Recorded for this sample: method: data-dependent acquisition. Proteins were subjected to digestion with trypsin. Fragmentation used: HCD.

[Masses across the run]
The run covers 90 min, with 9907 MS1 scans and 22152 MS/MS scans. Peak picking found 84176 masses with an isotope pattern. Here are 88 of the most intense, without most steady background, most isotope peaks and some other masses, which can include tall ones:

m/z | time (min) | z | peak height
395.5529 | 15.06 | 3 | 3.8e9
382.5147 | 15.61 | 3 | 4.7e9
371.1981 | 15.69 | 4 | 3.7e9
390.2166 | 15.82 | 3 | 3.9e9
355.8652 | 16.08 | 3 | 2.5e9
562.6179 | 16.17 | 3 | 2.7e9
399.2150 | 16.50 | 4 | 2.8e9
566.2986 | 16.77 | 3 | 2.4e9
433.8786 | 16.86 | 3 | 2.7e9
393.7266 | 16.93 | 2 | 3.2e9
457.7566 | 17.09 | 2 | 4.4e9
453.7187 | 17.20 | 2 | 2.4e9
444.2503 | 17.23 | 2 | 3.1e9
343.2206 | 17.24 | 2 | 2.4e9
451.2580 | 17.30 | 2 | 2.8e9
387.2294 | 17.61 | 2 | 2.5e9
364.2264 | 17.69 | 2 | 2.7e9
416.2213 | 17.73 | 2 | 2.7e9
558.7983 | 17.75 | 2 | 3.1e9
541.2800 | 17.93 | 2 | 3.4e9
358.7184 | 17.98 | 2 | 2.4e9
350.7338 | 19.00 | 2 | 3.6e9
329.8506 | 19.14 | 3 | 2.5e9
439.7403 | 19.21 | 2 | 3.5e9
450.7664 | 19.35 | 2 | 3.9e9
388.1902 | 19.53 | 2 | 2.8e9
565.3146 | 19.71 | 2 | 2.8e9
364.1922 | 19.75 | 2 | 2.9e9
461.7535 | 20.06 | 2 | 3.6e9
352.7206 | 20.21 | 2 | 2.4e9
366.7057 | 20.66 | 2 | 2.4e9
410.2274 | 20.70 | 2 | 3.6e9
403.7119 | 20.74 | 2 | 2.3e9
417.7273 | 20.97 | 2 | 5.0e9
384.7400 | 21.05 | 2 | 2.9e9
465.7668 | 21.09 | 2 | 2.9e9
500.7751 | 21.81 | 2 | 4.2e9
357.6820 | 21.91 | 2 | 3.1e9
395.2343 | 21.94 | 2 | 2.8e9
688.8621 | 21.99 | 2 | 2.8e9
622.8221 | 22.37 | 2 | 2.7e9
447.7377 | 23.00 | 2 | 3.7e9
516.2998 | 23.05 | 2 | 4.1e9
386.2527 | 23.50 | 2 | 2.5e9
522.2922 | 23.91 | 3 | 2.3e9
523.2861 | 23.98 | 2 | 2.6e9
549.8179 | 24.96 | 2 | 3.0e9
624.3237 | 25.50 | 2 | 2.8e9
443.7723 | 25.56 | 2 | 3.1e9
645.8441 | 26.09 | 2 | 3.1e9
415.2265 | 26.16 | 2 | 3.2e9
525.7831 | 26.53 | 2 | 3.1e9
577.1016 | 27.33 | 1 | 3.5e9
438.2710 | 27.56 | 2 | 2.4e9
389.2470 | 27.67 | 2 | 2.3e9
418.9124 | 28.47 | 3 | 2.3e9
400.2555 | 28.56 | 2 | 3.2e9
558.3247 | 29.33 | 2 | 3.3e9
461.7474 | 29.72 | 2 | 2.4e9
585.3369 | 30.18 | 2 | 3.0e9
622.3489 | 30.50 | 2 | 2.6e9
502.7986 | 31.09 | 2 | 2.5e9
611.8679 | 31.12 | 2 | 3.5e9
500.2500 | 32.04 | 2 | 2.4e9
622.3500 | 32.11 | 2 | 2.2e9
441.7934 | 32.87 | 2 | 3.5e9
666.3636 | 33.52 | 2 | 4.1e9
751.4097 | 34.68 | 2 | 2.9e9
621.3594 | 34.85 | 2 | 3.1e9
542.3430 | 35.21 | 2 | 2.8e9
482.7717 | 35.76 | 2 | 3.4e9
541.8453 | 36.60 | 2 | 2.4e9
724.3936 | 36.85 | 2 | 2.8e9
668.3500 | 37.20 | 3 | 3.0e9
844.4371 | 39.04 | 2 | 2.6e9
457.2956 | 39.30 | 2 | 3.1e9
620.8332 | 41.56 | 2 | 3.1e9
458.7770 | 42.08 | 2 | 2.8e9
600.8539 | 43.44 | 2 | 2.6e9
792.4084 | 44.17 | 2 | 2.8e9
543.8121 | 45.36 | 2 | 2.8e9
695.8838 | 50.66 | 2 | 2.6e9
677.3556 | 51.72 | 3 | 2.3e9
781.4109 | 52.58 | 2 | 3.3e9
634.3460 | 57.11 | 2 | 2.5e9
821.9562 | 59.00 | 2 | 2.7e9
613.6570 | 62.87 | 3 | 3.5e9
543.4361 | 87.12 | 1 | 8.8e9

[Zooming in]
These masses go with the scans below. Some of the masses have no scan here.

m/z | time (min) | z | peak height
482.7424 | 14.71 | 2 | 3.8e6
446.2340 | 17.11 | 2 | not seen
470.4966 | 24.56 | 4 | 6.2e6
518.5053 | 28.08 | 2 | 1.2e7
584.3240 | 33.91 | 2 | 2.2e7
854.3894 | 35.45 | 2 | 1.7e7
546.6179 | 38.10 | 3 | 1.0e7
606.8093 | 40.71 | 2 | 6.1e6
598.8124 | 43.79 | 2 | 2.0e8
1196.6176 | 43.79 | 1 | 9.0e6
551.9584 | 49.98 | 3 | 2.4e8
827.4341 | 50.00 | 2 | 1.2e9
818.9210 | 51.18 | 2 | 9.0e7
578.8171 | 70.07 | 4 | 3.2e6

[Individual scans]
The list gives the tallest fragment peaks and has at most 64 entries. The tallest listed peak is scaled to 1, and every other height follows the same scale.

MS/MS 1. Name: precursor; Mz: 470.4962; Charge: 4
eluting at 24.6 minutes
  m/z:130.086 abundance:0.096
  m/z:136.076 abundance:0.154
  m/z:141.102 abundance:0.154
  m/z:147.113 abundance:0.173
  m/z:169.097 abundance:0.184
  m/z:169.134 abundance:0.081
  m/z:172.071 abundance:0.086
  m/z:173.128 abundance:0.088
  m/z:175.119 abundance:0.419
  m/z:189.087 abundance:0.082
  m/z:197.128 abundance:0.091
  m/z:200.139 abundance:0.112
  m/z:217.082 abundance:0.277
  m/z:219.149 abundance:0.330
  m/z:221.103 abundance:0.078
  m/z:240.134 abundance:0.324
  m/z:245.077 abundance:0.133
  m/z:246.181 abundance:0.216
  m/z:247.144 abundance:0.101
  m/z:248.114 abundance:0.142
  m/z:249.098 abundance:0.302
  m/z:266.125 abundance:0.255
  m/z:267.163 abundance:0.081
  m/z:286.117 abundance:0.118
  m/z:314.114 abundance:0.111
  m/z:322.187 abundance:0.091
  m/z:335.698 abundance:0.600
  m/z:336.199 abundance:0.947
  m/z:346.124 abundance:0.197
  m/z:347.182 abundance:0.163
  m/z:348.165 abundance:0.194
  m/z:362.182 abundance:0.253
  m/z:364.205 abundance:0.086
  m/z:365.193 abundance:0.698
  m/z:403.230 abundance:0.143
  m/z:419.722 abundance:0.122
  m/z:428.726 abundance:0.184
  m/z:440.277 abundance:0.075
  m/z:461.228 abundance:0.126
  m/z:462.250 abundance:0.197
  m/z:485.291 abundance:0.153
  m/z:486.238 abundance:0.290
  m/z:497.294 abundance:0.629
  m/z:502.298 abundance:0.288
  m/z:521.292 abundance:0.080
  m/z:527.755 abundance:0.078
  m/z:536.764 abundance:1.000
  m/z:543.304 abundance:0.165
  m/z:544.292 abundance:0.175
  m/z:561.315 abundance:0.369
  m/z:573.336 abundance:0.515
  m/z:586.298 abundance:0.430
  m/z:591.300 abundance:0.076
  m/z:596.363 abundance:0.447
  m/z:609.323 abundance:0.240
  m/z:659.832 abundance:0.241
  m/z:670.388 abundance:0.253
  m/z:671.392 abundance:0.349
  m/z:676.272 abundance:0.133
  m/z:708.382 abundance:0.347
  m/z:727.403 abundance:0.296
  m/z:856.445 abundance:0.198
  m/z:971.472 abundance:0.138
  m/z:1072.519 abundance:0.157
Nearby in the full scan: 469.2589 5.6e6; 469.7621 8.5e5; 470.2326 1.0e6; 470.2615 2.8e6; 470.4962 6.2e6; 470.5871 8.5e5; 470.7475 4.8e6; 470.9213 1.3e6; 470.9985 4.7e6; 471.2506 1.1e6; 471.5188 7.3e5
Proposed sequence: QHVPVFVSDEMVGHKLG, 0.85
Peaks accounted for: 1072.519 -> y10; 536.764 -> y10++; 586.298 -> y11++; 659.832 -> y12++; 266.125 -> b2; 365.193 -> b3; 462.250 -> b4; 561.315 -> b5; 708.382 -> b6; 527.755 -> y10-H2O++; 248.114 -> b2-H2O; 249.098 -> b2-NH3; 347.182 -> b3-H2O; 348.165 -> b3-NH3; 543.304 -> b5-H2O; 544.292 -> b5-NH3

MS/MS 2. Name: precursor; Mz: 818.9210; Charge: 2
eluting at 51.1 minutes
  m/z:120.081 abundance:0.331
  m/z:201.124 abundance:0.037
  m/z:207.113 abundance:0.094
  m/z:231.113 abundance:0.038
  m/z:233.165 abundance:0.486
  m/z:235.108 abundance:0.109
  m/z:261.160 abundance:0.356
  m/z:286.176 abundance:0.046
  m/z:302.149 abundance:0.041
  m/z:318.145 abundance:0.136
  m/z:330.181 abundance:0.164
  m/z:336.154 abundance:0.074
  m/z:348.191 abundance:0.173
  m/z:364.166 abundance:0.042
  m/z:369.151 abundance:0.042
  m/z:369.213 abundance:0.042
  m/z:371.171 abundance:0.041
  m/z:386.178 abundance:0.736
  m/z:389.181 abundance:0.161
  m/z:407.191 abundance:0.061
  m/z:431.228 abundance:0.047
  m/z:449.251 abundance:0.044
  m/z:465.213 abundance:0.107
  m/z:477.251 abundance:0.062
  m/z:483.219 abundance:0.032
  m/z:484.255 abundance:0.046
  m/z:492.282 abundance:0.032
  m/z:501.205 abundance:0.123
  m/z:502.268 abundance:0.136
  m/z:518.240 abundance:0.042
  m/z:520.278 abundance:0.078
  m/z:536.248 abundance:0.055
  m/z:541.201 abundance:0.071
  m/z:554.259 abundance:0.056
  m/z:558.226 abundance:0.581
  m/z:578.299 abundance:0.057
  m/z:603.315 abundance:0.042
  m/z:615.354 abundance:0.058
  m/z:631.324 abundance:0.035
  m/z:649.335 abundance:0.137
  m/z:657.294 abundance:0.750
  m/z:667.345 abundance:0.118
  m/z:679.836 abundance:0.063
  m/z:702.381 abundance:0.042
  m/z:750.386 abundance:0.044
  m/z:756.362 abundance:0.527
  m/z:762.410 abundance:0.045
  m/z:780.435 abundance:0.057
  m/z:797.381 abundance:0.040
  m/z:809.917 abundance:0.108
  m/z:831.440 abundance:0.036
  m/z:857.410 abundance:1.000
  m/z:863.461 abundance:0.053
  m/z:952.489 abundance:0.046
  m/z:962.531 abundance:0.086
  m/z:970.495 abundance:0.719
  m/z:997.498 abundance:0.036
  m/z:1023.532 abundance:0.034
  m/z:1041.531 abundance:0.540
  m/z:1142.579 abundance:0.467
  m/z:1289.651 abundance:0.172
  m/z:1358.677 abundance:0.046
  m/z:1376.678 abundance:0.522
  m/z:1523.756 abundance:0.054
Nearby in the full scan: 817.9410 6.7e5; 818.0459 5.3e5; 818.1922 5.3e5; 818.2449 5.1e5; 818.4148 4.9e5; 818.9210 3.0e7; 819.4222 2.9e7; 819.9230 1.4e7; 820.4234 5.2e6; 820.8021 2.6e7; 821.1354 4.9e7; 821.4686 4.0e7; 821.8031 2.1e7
Proposed sequence: IFSFTALTVVGDGN(-nh3)GR, 0.70
Peaks accounted for: 386.178 -> y4; 501.205 -> y5; 558.226 -> y6; 657.294 -> y7; 756.362 -> y8; 857.410 -> y9; 970.495 -> y10; 1041.531 -> y11; 1142.579 -> y12; 1289.651 -> y13; 1376.678 -> y14; 1523.756 -> y15; 261.160 -> b2; 348.191 -> b3; 667.345 -> b6; 780.435 -> b7; 369.151 -> y4-NH3; 541.201 -> y6-NH3; 952.489 -> y10-H2O; 1358.677 -> y14-H2O; 679.836 -> y14-H2O++; 330.181 -> b3-H2O; 477.251 -> b4-H2O; 578.299 -> b5-H2O; 649.335 -> b6-H2O; 863.461 -> b8-H2O; 962.531 -> b9-H2O; 233.165 -> a2; 809.917 -> p-H2O++; 201.124 -> TV internal; 207.113 -> FS-CO internal; 235.108 -> FS internal; 286.176 -> TAL internal; 318.145 -> SFT-H2O internal; 336.154 -> SFT internal; 407.191 -> SFTA internal; 120.081 -> imm. F

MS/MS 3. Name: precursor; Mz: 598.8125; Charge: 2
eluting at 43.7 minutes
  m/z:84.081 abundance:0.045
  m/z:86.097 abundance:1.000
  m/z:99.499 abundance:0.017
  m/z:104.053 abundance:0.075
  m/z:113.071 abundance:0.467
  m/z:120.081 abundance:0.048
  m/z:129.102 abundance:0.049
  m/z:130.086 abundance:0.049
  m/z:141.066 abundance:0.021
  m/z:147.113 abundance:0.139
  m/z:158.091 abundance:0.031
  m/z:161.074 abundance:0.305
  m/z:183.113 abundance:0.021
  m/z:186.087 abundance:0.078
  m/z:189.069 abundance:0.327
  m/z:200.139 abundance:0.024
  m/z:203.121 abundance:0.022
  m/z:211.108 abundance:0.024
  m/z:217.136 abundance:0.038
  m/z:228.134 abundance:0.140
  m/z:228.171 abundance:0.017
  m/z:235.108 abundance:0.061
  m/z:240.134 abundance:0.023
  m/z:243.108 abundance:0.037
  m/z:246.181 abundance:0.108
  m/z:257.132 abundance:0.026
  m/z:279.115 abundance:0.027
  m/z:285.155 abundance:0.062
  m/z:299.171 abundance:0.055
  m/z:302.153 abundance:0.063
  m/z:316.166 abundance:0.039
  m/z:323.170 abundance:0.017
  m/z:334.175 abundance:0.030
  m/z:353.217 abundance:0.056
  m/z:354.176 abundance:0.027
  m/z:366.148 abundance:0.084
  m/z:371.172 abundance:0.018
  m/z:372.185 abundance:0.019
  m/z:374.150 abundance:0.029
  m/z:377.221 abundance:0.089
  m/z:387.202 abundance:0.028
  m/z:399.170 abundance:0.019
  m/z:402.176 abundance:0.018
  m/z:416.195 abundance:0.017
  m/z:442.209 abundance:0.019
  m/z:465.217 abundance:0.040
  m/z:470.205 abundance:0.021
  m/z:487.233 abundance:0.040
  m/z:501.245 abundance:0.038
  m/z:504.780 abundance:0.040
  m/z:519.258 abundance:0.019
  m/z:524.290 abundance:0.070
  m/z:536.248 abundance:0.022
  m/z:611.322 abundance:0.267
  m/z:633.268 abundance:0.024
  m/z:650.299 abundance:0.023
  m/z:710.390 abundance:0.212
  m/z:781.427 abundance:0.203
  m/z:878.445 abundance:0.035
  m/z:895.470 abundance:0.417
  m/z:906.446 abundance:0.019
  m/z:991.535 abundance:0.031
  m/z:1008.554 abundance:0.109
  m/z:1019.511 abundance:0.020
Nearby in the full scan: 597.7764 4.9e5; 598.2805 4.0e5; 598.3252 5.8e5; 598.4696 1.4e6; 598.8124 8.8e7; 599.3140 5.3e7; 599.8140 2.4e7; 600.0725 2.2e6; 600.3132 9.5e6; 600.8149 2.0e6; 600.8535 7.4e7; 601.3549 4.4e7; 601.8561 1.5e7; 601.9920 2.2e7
Proposed sequence: GMINAVSFMVK, 0.99
Peaks accounted for: 147.113 -> y1; 246.181 -> y2; 377.221 -> y3; 524.290 -> y4; 611.322 -> y5; 710.390 -> y6; 781.427 -> y7; 895.470 -> y8; 1008.554 -> y9; 504.780 -> y9++; 189.069 -> b2; 302.153 -> b3; 416.195 -> b4; 487.233 -> b5; 129.102 -> y1-H2O; 130.086 -> y1-NH3; 228.171 -> y2-H2O; 878.445 -> y8-NH3; 991.535 -> y9-NH3; 399.170 -> b4-NH3; 470.205 -> b5-NH3; 161.074 -> a2; 158.091 -> NA-CO internal; 186.087 -> NA internal; 200.139 -> IN-CO internal; 228.134 -> IN internal; 235.108 -> SF internal; 279.115 -> FM internal; 285.155 -> NAV internal; 299.171 -> INA internal; 316.166 -> VSF-H2O internal; 334.175 -> VSF internal; 366.148 -> SFM internal; 372.185 -> NAVS internal; 465.217 -> VSFM internal; 84.081 -> imm. K-NH3; 86.097 -> imm. L/I; 104.053 -> imm. M; 120.081 -> imm. F

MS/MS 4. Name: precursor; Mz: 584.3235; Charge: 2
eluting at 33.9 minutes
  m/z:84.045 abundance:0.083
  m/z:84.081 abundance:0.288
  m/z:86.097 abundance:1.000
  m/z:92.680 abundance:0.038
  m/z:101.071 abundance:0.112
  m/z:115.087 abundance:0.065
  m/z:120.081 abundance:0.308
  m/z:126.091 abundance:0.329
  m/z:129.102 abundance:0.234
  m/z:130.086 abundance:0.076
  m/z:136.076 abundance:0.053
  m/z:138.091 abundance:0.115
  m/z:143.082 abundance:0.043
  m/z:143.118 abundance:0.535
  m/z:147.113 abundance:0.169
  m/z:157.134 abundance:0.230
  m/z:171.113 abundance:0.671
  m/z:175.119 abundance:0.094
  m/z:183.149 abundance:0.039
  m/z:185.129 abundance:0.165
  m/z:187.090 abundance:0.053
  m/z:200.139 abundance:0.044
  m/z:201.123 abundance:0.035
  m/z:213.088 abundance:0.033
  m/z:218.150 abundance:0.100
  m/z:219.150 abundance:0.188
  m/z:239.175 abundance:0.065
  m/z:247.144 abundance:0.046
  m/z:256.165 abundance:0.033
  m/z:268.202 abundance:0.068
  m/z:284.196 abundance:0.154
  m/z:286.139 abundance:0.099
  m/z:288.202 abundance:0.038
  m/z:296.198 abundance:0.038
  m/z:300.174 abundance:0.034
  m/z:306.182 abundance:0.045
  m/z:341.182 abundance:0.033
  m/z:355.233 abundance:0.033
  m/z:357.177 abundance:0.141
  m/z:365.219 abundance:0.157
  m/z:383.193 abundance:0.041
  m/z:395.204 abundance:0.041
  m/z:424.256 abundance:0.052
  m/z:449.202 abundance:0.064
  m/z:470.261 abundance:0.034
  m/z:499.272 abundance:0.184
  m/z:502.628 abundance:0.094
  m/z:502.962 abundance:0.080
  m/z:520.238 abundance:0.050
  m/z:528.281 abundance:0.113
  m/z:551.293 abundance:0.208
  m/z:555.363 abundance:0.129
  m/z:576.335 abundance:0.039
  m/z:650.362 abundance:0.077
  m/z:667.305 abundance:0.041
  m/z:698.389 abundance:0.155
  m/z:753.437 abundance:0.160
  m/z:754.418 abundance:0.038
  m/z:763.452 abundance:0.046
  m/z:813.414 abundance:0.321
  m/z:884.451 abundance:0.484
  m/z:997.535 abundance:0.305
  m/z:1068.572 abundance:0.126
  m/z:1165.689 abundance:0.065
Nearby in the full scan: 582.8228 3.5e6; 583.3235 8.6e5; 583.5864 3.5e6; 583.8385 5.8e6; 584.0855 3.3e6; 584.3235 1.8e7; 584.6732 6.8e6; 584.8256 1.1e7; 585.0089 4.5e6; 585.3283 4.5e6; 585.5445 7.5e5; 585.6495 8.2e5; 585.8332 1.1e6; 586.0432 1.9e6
Proposed sequence: VALADK(ac)YFAK, 0.90
Peaks accounted for: 147.113 -> y1; 218.150 -> y2; 365.219 -> y3; 528.281 -> y4; 698.389 -> y5; 813.414 -> y6; 884.451 -> y7; 997.535 -> y8; 499.272 -> y8++; 1068.572 -> y9; 171.113 -> b2; 284.196 -> b3; 355.233 -> b4; 470.261 -> b5; 129.102 -> y1-H2O; 130.086 -> y1-NH3; 200.139 -> y2-H2O; 201.123 -> y2-NH3; 341.182 -> y5-NH3++; 143.118 -> a2; 157.134 -> AL-CO internal; 185.129 -> AL internal; 256.165 -> ALA internal; 286.139 -> DK(ac) internal; 357.177 -> ADK(ac) internal; 449.202 -> DK(ac)Y internal; 520.238 -> ADK(ac)Y internal; 84.081 -> imm. K-NH3; 86.097 -> imm. L/I; 120.081 -> imm. F; 126.091 -> imm. K(ac)-NH3; 136.076 -> imm. Y

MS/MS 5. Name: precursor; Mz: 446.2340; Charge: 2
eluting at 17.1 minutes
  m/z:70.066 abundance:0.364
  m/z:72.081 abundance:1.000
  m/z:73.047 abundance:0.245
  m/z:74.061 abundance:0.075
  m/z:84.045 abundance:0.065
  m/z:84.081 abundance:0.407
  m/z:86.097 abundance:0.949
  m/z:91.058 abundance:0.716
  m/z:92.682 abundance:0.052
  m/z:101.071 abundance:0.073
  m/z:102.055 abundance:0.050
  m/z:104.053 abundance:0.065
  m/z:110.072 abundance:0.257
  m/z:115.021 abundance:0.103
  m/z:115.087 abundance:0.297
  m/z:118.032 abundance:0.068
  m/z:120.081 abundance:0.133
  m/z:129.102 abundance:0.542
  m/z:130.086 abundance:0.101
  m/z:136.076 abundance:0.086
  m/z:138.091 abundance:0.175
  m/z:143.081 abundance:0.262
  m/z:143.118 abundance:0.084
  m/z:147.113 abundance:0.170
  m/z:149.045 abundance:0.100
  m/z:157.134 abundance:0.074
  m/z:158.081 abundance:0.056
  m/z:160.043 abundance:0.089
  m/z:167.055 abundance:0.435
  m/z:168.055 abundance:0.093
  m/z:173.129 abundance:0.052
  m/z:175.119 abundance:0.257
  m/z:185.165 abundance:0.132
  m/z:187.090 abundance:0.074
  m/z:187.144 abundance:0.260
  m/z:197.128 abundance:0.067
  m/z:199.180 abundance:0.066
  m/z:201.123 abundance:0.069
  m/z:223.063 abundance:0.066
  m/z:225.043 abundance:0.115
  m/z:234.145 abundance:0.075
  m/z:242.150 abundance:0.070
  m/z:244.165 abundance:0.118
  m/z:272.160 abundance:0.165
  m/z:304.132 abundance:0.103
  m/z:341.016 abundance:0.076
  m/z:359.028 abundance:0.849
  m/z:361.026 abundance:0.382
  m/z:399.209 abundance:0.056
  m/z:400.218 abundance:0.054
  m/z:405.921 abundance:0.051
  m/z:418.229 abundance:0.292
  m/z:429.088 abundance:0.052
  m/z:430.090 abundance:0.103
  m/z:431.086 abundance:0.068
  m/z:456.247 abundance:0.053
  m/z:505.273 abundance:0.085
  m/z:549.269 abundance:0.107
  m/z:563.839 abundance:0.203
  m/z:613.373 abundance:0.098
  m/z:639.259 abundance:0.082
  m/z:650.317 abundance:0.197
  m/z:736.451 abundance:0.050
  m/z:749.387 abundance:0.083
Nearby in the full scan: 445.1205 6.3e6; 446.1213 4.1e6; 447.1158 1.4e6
Proposed sequence: AAVTMPSSK, 0.99
Peaks accounted for: 147.113 -> y1; 234.145 -> y2; 418.229 -> y4; 549.269 -> y5; 650.317 -> y6; 749.387 -> y7; 143.081 -> b2; 242.150 -> b3; 129.102 -> y1-H2O; 130.086 -> y1-NH3; 400.218 -> y4-H2O; 115.087 -> a2; 272.160 -> AVT internal; 70.066 -> imm. P; 72.081 -> imm. V; 74.061 -> imm. T; 84.081 -> imm. K-NH3; 104.053 -> imm. M

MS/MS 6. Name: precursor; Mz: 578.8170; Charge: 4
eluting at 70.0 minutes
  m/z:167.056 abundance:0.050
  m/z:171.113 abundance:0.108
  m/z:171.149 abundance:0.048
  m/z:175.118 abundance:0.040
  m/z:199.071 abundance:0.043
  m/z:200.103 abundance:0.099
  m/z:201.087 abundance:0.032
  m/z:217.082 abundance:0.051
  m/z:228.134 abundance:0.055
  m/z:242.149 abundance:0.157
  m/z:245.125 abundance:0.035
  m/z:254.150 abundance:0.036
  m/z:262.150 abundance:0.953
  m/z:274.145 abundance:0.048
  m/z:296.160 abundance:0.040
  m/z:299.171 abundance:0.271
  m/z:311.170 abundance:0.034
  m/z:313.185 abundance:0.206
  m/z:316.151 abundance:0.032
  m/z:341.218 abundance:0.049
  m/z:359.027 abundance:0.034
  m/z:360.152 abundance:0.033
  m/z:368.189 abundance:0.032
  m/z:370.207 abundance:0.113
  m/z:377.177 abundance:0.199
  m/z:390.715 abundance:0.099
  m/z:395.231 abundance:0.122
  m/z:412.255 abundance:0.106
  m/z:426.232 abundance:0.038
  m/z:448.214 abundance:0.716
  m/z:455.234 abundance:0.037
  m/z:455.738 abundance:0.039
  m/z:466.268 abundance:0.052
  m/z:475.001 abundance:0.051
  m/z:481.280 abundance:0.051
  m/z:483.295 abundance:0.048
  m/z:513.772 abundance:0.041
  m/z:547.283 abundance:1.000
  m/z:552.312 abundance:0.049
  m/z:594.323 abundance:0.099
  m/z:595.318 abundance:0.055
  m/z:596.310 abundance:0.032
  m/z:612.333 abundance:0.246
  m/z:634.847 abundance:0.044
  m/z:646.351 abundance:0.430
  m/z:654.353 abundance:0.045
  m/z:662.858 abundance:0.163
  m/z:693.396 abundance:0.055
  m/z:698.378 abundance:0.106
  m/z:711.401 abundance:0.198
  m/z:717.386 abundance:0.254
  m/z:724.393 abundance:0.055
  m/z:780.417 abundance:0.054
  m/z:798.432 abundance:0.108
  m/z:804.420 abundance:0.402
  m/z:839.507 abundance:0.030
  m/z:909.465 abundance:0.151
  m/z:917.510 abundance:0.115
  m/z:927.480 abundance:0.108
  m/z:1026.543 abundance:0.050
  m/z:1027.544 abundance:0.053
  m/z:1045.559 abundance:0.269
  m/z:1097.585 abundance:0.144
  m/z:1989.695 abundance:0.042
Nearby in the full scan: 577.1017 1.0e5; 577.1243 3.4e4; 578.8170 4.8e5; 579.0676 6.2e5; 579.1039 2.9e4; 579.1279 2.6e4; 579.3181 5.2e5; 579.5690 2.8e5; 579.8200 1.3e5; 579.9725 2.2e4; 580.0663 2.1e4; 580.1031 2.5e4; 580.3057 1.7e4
Proposed sequence: none found

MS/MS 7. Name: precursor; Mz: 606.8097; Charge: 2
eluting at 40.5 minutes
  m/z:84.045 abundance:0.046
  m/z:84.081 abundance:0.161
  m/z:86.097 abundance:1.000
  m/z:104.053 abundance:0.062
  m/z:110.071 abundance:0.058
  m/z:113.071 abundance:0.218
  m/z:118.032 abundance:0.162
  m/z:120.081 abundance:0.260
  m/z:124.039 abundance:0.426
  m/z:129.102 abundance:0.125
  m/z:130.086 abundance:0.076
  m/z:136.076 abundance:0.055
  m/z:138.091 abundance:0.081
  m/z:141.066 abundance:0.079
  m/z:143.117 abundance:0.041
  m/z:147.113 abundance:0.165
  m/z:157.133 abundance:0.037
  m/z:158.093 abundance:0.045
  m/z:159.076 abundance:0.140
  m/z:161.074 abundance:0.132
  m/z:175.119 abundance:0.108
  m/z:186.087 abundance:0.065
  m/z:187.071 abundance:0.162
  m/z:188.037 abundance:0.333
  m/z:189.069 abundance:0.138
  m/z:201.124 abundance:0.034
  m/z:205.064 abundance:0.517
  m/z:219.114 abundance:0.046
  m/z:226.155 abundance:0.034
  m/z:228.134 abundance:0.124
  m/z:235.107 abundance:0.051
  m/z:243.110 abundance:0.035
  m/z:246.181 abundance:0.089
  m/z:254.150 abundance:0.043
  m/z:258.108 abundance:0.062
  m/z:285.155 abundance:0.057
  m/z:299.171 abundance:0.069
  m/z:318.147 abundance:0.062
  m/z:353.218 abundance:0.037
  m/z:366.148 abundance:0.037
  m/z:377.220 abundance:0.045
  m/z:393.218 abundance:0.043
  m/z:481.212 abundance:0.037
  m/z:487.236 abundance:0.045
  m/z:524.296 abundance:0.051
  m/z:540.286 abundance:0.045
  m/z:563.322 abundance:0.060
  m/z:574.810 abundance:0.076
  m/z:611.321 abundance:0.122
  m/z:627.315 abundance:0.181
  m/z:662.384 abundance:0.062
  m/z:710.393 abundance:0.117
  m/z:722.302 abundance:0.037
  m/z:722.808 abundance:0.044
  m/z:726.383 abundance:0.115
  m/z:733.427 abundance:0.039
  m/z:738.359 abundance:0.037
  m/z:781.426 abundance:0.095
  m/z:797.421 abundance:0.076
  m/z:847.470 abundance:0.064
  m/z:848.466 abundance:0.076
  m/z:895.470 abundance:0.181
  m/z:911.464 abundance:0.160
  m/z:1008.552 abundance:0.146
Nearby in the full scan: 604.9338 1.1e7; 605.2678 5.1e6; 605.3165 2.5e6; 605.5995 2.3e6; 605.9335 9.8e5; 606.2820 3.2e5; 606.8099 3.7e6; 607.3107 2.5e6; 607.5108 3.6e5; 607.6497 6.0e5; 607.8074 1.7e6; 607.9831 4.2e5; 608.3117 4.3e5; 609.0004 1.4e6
Against scan 3, this peptide measures about 15.99 Da heavier. Recurring here: scan 3's y1, y2, y3, y5, y6, y7, y8 and y9. Shifted by that mass: that scan's b2 to 205.064, b3 to 318.147.
Proposed sequence: GM(ox)INAVSFMVK, 0.99
Peaks accounted for: 147.113 -> y1; 246.181 -> y2; 377.220 -> y3; 611.321 -> y5; 710.393 -> y6; 781.426 -> y7; 895.470 -> y8; 1008.552 -> y9; 205.064 -> b2; 318.147 -> b3; 129.102 -> y1-H2O; 130.086 -> y1-NH3; 141.066 -> b2-CH4SO; 254.150 -> b3-CH4SO; 574.810 -> p-CH4SO++; 158.093 -> NA-CO internal; 186.087 -> NA internal; 228.134 -> IN internal; 235.107 -> SF internal; 285.155 -> NAV internal; 299.171 -> INA internal; 366.148 -> SFM internal; 84.081 -> imm. K-NH3; 86.097 -> imm. L/I; 104.053 -> imm. M; 120.081 -> imm. F

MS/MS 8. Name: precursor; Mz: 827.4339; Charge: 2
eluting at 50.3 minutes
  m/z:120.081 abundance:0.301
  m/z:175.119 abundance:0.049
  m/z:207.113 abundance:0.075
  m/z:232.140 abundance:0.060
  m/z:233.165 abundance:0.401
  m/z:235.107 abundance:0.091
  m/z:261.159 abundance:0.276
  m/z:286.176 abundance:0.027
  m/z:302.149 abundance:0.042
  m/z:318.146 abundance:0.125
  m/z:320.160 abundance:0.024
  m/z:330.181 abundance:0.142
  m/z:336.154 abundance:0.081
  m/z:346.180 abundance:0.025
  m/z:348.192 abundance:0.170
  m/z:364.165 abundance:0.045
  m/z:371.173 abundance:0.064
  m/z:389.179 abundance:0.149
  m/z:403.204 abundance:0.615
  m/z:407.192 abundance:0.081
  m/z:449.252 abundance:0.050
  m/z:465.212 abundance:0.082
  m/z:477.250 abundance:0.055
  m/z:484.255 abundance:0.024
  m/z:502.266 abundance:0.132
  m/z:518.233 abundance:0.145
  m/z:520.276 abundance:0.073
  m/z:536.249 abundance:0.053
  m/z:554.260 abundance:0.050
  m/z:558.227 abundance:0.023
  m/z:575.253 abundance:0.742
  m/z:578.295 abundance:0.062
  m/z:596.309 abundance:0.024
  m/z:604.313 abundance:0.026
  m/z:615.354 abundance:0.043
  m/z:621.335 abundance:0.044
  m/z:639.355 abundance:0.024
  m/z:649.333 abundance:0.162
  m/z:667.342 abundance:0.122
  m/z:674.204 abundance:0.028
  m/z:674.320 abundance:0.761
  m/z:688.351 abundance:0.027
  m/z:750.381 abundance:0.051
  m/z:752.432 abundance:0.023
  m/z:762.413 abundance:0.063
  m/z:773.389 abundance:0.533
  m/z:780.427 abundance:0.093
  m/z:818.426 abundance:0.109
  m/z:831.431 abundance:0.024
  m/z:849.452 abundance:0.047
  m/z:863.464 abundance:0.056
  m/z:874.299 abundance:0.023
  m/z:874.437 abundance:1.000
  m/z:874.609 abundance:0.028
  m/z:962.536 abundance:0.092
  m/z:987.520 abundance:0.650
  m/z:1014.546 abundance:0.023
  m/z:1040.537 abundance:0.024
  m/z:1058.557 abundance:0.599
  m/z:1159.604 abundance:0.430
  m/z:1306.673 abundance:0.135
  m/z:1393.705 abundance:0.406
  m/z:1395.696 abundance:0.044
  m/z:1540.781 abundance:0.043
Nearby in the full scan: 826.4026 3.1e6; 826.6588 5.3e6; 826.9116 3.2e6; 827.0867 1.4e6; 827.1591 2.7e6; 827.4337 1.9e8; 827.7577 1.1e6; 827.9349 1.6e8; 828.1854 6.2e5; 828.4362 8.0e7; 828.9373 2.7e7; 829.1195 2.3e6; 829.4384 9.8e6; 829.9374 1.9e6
Proposed sequence: IFSFTALTVVGDGNGR, 0.99
Peaks accounted for: 175.119 -> y1; 232.140 -> y2; 346.180 -> y3; 403.204 -> y4; 518.233 -> y5; 575.253 -> y6; 674.320 -> y7; 773.389 -> y8; 874.437 -> y9; 987.520 -> y10; 1058.557 -> y11; 1159.604 -> y12; 1306.673 -> y13; 1393.705 -> y14; 1540.781 -> y15; 261.159 -> b2; 348.192 -> b3; 596.309 -> b5; 667.342 -> b6; 780.427 -> b7; 558.227 -> y6-NH3; 1040.537 -> y11-H2O; 688.351 -> y14-H2O++; 330.181 -> b3-H2O; 477.250 -> b4-H2O; 578.295 -> b5-H2O; 649.333 -> b6-H2O; 762.413 -> b7-H2O; 863.464 -> b8-H2O; 962.536 -> b9-H2O; 233.165 -> a2; 752.432 -> a7; 818.426 -> p-H2O++; 207.113 -> FS-CO internal; 235.107 -> FS internal; 286.176 -> TAL internal; 302.149 -> FTA-H2O internal; 318.146 -> SFT-H2O internal; 320.160 -> FTA internal; 336.154 -> SFT internal; 407.192 -> SFTA internal; 120.081 -> imm. F

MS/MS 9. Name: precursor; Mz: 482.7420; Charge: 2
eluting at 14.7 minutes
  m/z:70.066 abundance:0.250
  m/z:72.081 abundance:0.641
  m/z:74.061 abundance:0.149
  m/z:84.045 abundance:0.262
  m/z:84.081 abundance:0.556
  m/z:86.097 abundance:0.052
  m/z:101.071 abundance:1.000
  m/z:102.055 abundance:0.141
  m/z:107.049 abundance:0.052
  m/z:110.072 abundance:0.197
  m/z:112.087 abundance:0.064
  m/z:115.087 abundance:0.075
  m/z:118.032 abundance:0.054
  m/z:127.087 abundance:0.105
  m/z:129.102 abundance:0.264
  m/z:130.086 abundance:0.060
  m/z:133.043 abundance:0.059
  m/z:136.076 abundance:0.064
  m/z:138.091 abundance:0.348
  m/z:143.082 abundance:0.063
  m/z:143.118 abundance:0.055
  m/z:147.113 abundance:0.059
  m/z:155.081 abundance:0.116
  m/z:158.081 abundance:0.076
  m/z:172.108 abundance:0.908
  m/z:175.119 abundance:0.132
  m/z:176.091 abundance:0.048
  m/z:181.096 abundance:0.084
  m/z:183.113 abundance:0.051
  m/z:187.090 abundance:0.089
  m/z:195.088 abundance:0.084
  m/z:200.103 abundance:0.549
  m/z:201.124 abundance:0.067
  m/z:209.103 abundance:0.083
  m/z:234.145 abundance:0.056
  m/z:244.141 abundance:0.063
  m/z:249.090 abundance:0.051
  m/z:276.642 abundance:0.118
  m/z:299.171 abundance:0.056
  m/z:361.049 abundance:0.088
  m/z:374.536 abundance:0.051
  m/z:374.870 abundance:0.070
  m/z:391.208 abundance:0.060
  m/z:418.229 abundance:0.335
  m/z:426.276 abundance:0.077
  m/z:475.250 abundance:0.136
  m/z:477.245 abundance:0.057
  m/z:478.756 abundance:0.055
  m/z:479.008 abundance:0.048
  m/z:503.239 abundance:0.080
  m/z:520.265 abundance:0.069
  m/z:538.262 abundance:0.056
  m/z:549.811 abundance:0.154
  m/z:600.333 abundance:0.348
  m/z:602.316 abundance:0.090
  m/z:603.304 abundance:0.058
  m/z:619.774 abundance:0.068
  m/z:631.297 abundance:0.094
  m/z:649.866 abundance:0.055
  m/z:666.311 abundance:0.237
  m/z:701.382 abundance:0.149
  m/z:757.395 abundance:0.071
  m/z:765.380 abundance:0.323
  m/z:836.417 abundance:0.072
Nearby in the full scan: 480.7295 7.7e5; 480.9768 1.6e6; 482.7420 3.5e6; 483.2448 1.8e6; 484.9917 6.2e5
Against scan 5, this peptide measures about 73.02 Da heavier. The peaks in common include that scan's y1, y2 and y4.
Proposed sequence: (cam)-AAVTM(ox)PSSK, 0.85
Peaks accounted for: 147.113 -> y1; 234.145 -> y2; 418.229 -> y4; 666.311 -> y6; 765.380 -> y7; 836.417 -> y8; 200.103 -> b2; 299.171 -> b3; 129.102 -> y1-H2O; 130.086 -> y1-NH3; 602.316 -> y6-CH4SO; 701.382 -> y7-CH4SO; 101.071 -> a1; 172.108 -> a2; 183.113 -> VT-H2O internal; 201.124 -> VT internal; 249.090 -> TM(ox) internal; 70.066 -> imm. P; 72.081 -> imm. V; 74.061 -> imm. T; 84.081 -> imm. K-NH3

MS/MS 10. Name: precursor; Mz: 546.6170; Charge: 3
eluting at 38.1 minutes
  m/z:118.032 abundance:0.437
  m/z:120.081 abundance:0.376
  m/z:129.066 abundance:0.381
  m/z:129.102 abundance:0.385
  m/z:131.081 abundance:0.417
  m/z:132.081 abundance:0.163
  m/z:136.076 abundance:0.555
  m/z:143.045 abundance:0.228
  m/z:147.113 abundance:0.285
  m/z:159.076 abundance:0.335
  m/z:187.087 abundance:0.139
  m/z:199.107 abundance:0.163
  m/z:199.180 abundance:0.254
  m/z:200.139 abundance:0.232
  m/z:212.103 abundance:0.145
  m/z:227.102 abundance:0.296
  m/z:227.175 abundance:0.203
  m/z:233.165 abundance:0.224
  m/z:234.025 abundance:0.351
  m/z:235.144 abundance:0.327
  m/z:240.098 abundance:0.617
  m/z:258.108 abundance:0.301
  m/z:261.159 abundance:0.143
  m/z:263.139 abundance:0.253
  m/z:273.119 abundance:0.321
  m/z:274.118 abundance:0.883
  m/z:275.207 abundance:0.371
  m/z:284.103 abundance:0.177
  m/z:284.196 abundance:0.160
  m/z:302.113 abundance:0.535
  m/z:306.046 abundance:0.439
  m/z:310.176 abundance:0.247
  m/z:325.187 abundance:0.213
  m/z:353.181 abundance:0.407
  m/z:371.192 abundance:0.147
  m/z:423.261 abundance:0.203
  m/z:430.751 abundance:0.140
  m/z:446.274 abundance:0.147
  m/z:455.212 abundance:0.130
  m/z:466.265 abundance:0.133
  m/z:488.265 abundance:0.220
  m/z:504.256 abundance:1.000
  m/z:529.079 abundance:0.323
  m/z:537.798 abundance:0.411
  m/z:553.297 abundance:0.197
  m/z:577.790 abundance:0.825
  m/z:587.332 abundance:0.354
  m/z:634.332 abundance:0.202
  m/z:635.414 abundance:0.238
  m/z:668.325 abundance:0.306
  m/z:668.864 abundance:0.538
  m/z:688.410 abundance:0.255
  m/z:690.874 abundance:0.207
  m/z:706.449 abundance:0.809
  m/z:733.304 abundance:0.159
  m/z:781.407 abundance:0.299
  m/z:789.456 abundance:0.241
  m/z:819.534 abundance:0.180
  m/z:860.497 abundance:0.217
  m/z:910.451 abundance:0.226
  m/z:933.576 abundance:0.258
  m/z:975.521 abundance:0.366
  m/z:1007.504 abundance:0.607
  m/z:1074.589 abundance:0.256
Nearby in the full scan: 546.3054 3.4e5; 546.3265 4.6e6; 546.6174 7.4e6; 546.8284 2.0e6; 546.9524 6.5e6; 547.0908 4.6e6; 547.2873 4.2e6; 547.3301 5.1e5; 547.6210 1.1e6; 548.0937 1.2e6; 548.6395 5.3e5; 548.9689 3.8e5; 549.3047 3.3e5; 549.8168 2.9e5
Proposed sequence: DWYVVDATGK(cam)TLGR, 0.75
Peaks accounted for: 446.274 -> y4; 688.410 -> y6; 789.456 -> y7; 860.497 -> y8; 430.751 -> y8++; 975.521 -> y9; 488.265 -> y9++; 1074.589 -> y10; 537.798 -> y10++; 587.332 -> y11++; 668.864 -> y12++; 302.113 -> b2; 284.103 -> b2-H2O; 274.118 -> a2; 136.076 -> imm. Y

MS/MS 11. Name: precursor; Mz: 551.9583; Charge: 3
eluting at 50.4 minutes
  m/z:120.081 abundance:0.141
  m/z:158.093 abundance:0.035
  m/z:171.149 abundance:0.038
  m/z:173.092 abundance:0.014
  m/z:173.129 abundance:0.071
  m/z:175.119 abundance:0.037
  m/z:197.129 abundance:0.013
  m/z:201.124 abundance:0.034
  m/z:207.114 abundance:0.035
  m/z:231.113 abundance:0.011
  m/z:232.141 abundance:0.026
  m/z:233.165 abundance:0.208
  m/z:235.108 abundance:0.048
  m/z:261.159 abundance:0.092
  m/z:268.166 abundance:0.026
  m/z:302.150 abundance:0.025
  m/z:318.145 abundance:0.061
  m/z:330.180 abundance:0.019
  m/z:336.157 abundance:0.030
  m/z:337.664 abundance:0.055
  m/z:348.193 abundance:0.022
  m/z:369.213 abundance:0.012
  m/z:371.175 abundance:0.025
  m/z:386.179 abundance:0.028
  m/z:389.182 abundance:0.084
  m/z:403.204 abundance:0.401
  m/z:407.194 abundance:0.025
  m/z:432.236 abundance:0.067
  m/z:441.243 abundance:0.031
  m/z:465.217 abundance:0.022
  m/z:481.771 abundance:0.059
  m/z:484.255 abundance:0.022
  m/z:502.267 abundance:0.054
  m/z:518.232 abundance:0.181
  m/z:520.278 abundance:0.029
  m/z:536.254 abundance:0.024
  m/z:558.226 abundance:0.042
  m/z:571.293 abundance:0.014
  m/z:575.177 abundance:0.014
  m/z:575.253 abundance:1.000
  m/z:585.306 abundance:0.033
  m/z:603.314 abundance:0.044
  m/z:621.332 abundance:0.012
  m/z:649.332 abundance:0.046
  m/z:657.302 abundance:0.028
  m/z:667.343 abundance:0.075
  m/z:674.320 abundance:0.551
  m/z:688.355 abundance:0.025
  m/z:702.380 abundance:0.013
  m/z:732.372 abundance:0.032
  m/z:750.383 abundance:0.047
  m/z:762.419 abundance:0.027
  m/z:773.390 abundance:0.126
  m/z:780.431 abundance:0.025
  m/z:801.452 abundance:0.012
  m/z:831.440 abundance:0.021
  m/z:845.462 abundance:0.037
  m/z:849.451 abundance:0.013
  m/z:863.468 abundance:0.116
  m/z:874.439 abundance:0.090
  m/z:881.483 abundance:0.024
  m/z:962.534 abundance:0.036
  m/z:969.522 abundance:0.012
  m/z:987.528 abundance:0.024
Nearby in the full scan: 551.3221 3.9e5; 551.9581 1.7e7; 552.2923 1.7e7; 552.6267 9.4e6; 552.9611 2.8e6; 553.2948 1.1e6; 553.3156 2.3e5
Same neutral mass as scan 8, in a different charge state and at about the same time. Recurring here: that scan's y2, y4, y5, y6, y7, y8, y9 and y10.
Proposed sequence: IFSFTALTVVGDGNGR, 0.99
Peaks accounted for: 175.119 -> y1; 232.141 -> y2; 403.204 -> y4; 518.232 -> y5; 575.253 -> y6; 674.320 -> y7; 337.664 -> y7++; 773.390 -> y8; 874.439 -> y9; 987.528 -> y10; 261.159 -> b2; 348.193 -> b3; 667.343 -> b6; 780.431 -> b7; 881.483 -> b8; 158.093 -> y1-NH3; 386.179 -> y4-NH3; 558.226 -> y6-NH3; 657.302 -> y7-NH3; 969.522 -> y10-H2O; 688.355 -> y14-H2O++; 330.180 -> b3-H2O; 649.332 -> b6-H2O; 762.419 -> b7-H2O; 863.468 -> b8-H2O; 962.534 -> b9-H2O; 233.165 -> a2; 173.092 -> TA internal; 173.129 -> TV-CO internal; 201.124 -> TV internal; 207.114 -> FS-CO internal; 235.108 -> FS internal; 318.145 -> SFT-H2O internal; 336.157 -> SFT internal; 407.194 -> SFTA internal; 120.081 -> imm. F

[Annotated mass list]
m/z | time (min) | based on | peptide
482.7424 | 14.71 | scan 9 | (cam)-AAVTM(ox)PSSK
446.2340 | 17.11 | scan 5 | AAVTMPSSK
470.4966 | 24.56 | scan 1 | QHVPVFVSDEMVGHKLG
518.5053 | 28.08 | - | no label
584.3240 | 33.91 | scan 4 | VALADK(ac)YFAK
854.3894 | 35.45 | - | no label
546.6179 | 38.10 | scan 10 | DWYVVDATGK(cam)TLGR (uncertain)
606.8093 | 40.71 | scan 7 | GM(ox)INAVSFMVK
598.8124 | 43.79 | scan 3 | GMINAVSFMVK
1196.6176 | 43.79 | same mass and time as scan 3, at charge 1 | GMINAVSFMVK
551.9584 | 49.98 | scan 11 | IFSFTALTVVGDGNGR
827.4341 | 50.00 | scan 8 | IFSFTALTVVGDGNGR
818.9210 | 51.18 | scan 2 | IFSFTALTVVGDGN(-nh3)GR (uncertain)
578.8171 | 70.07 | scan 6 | no label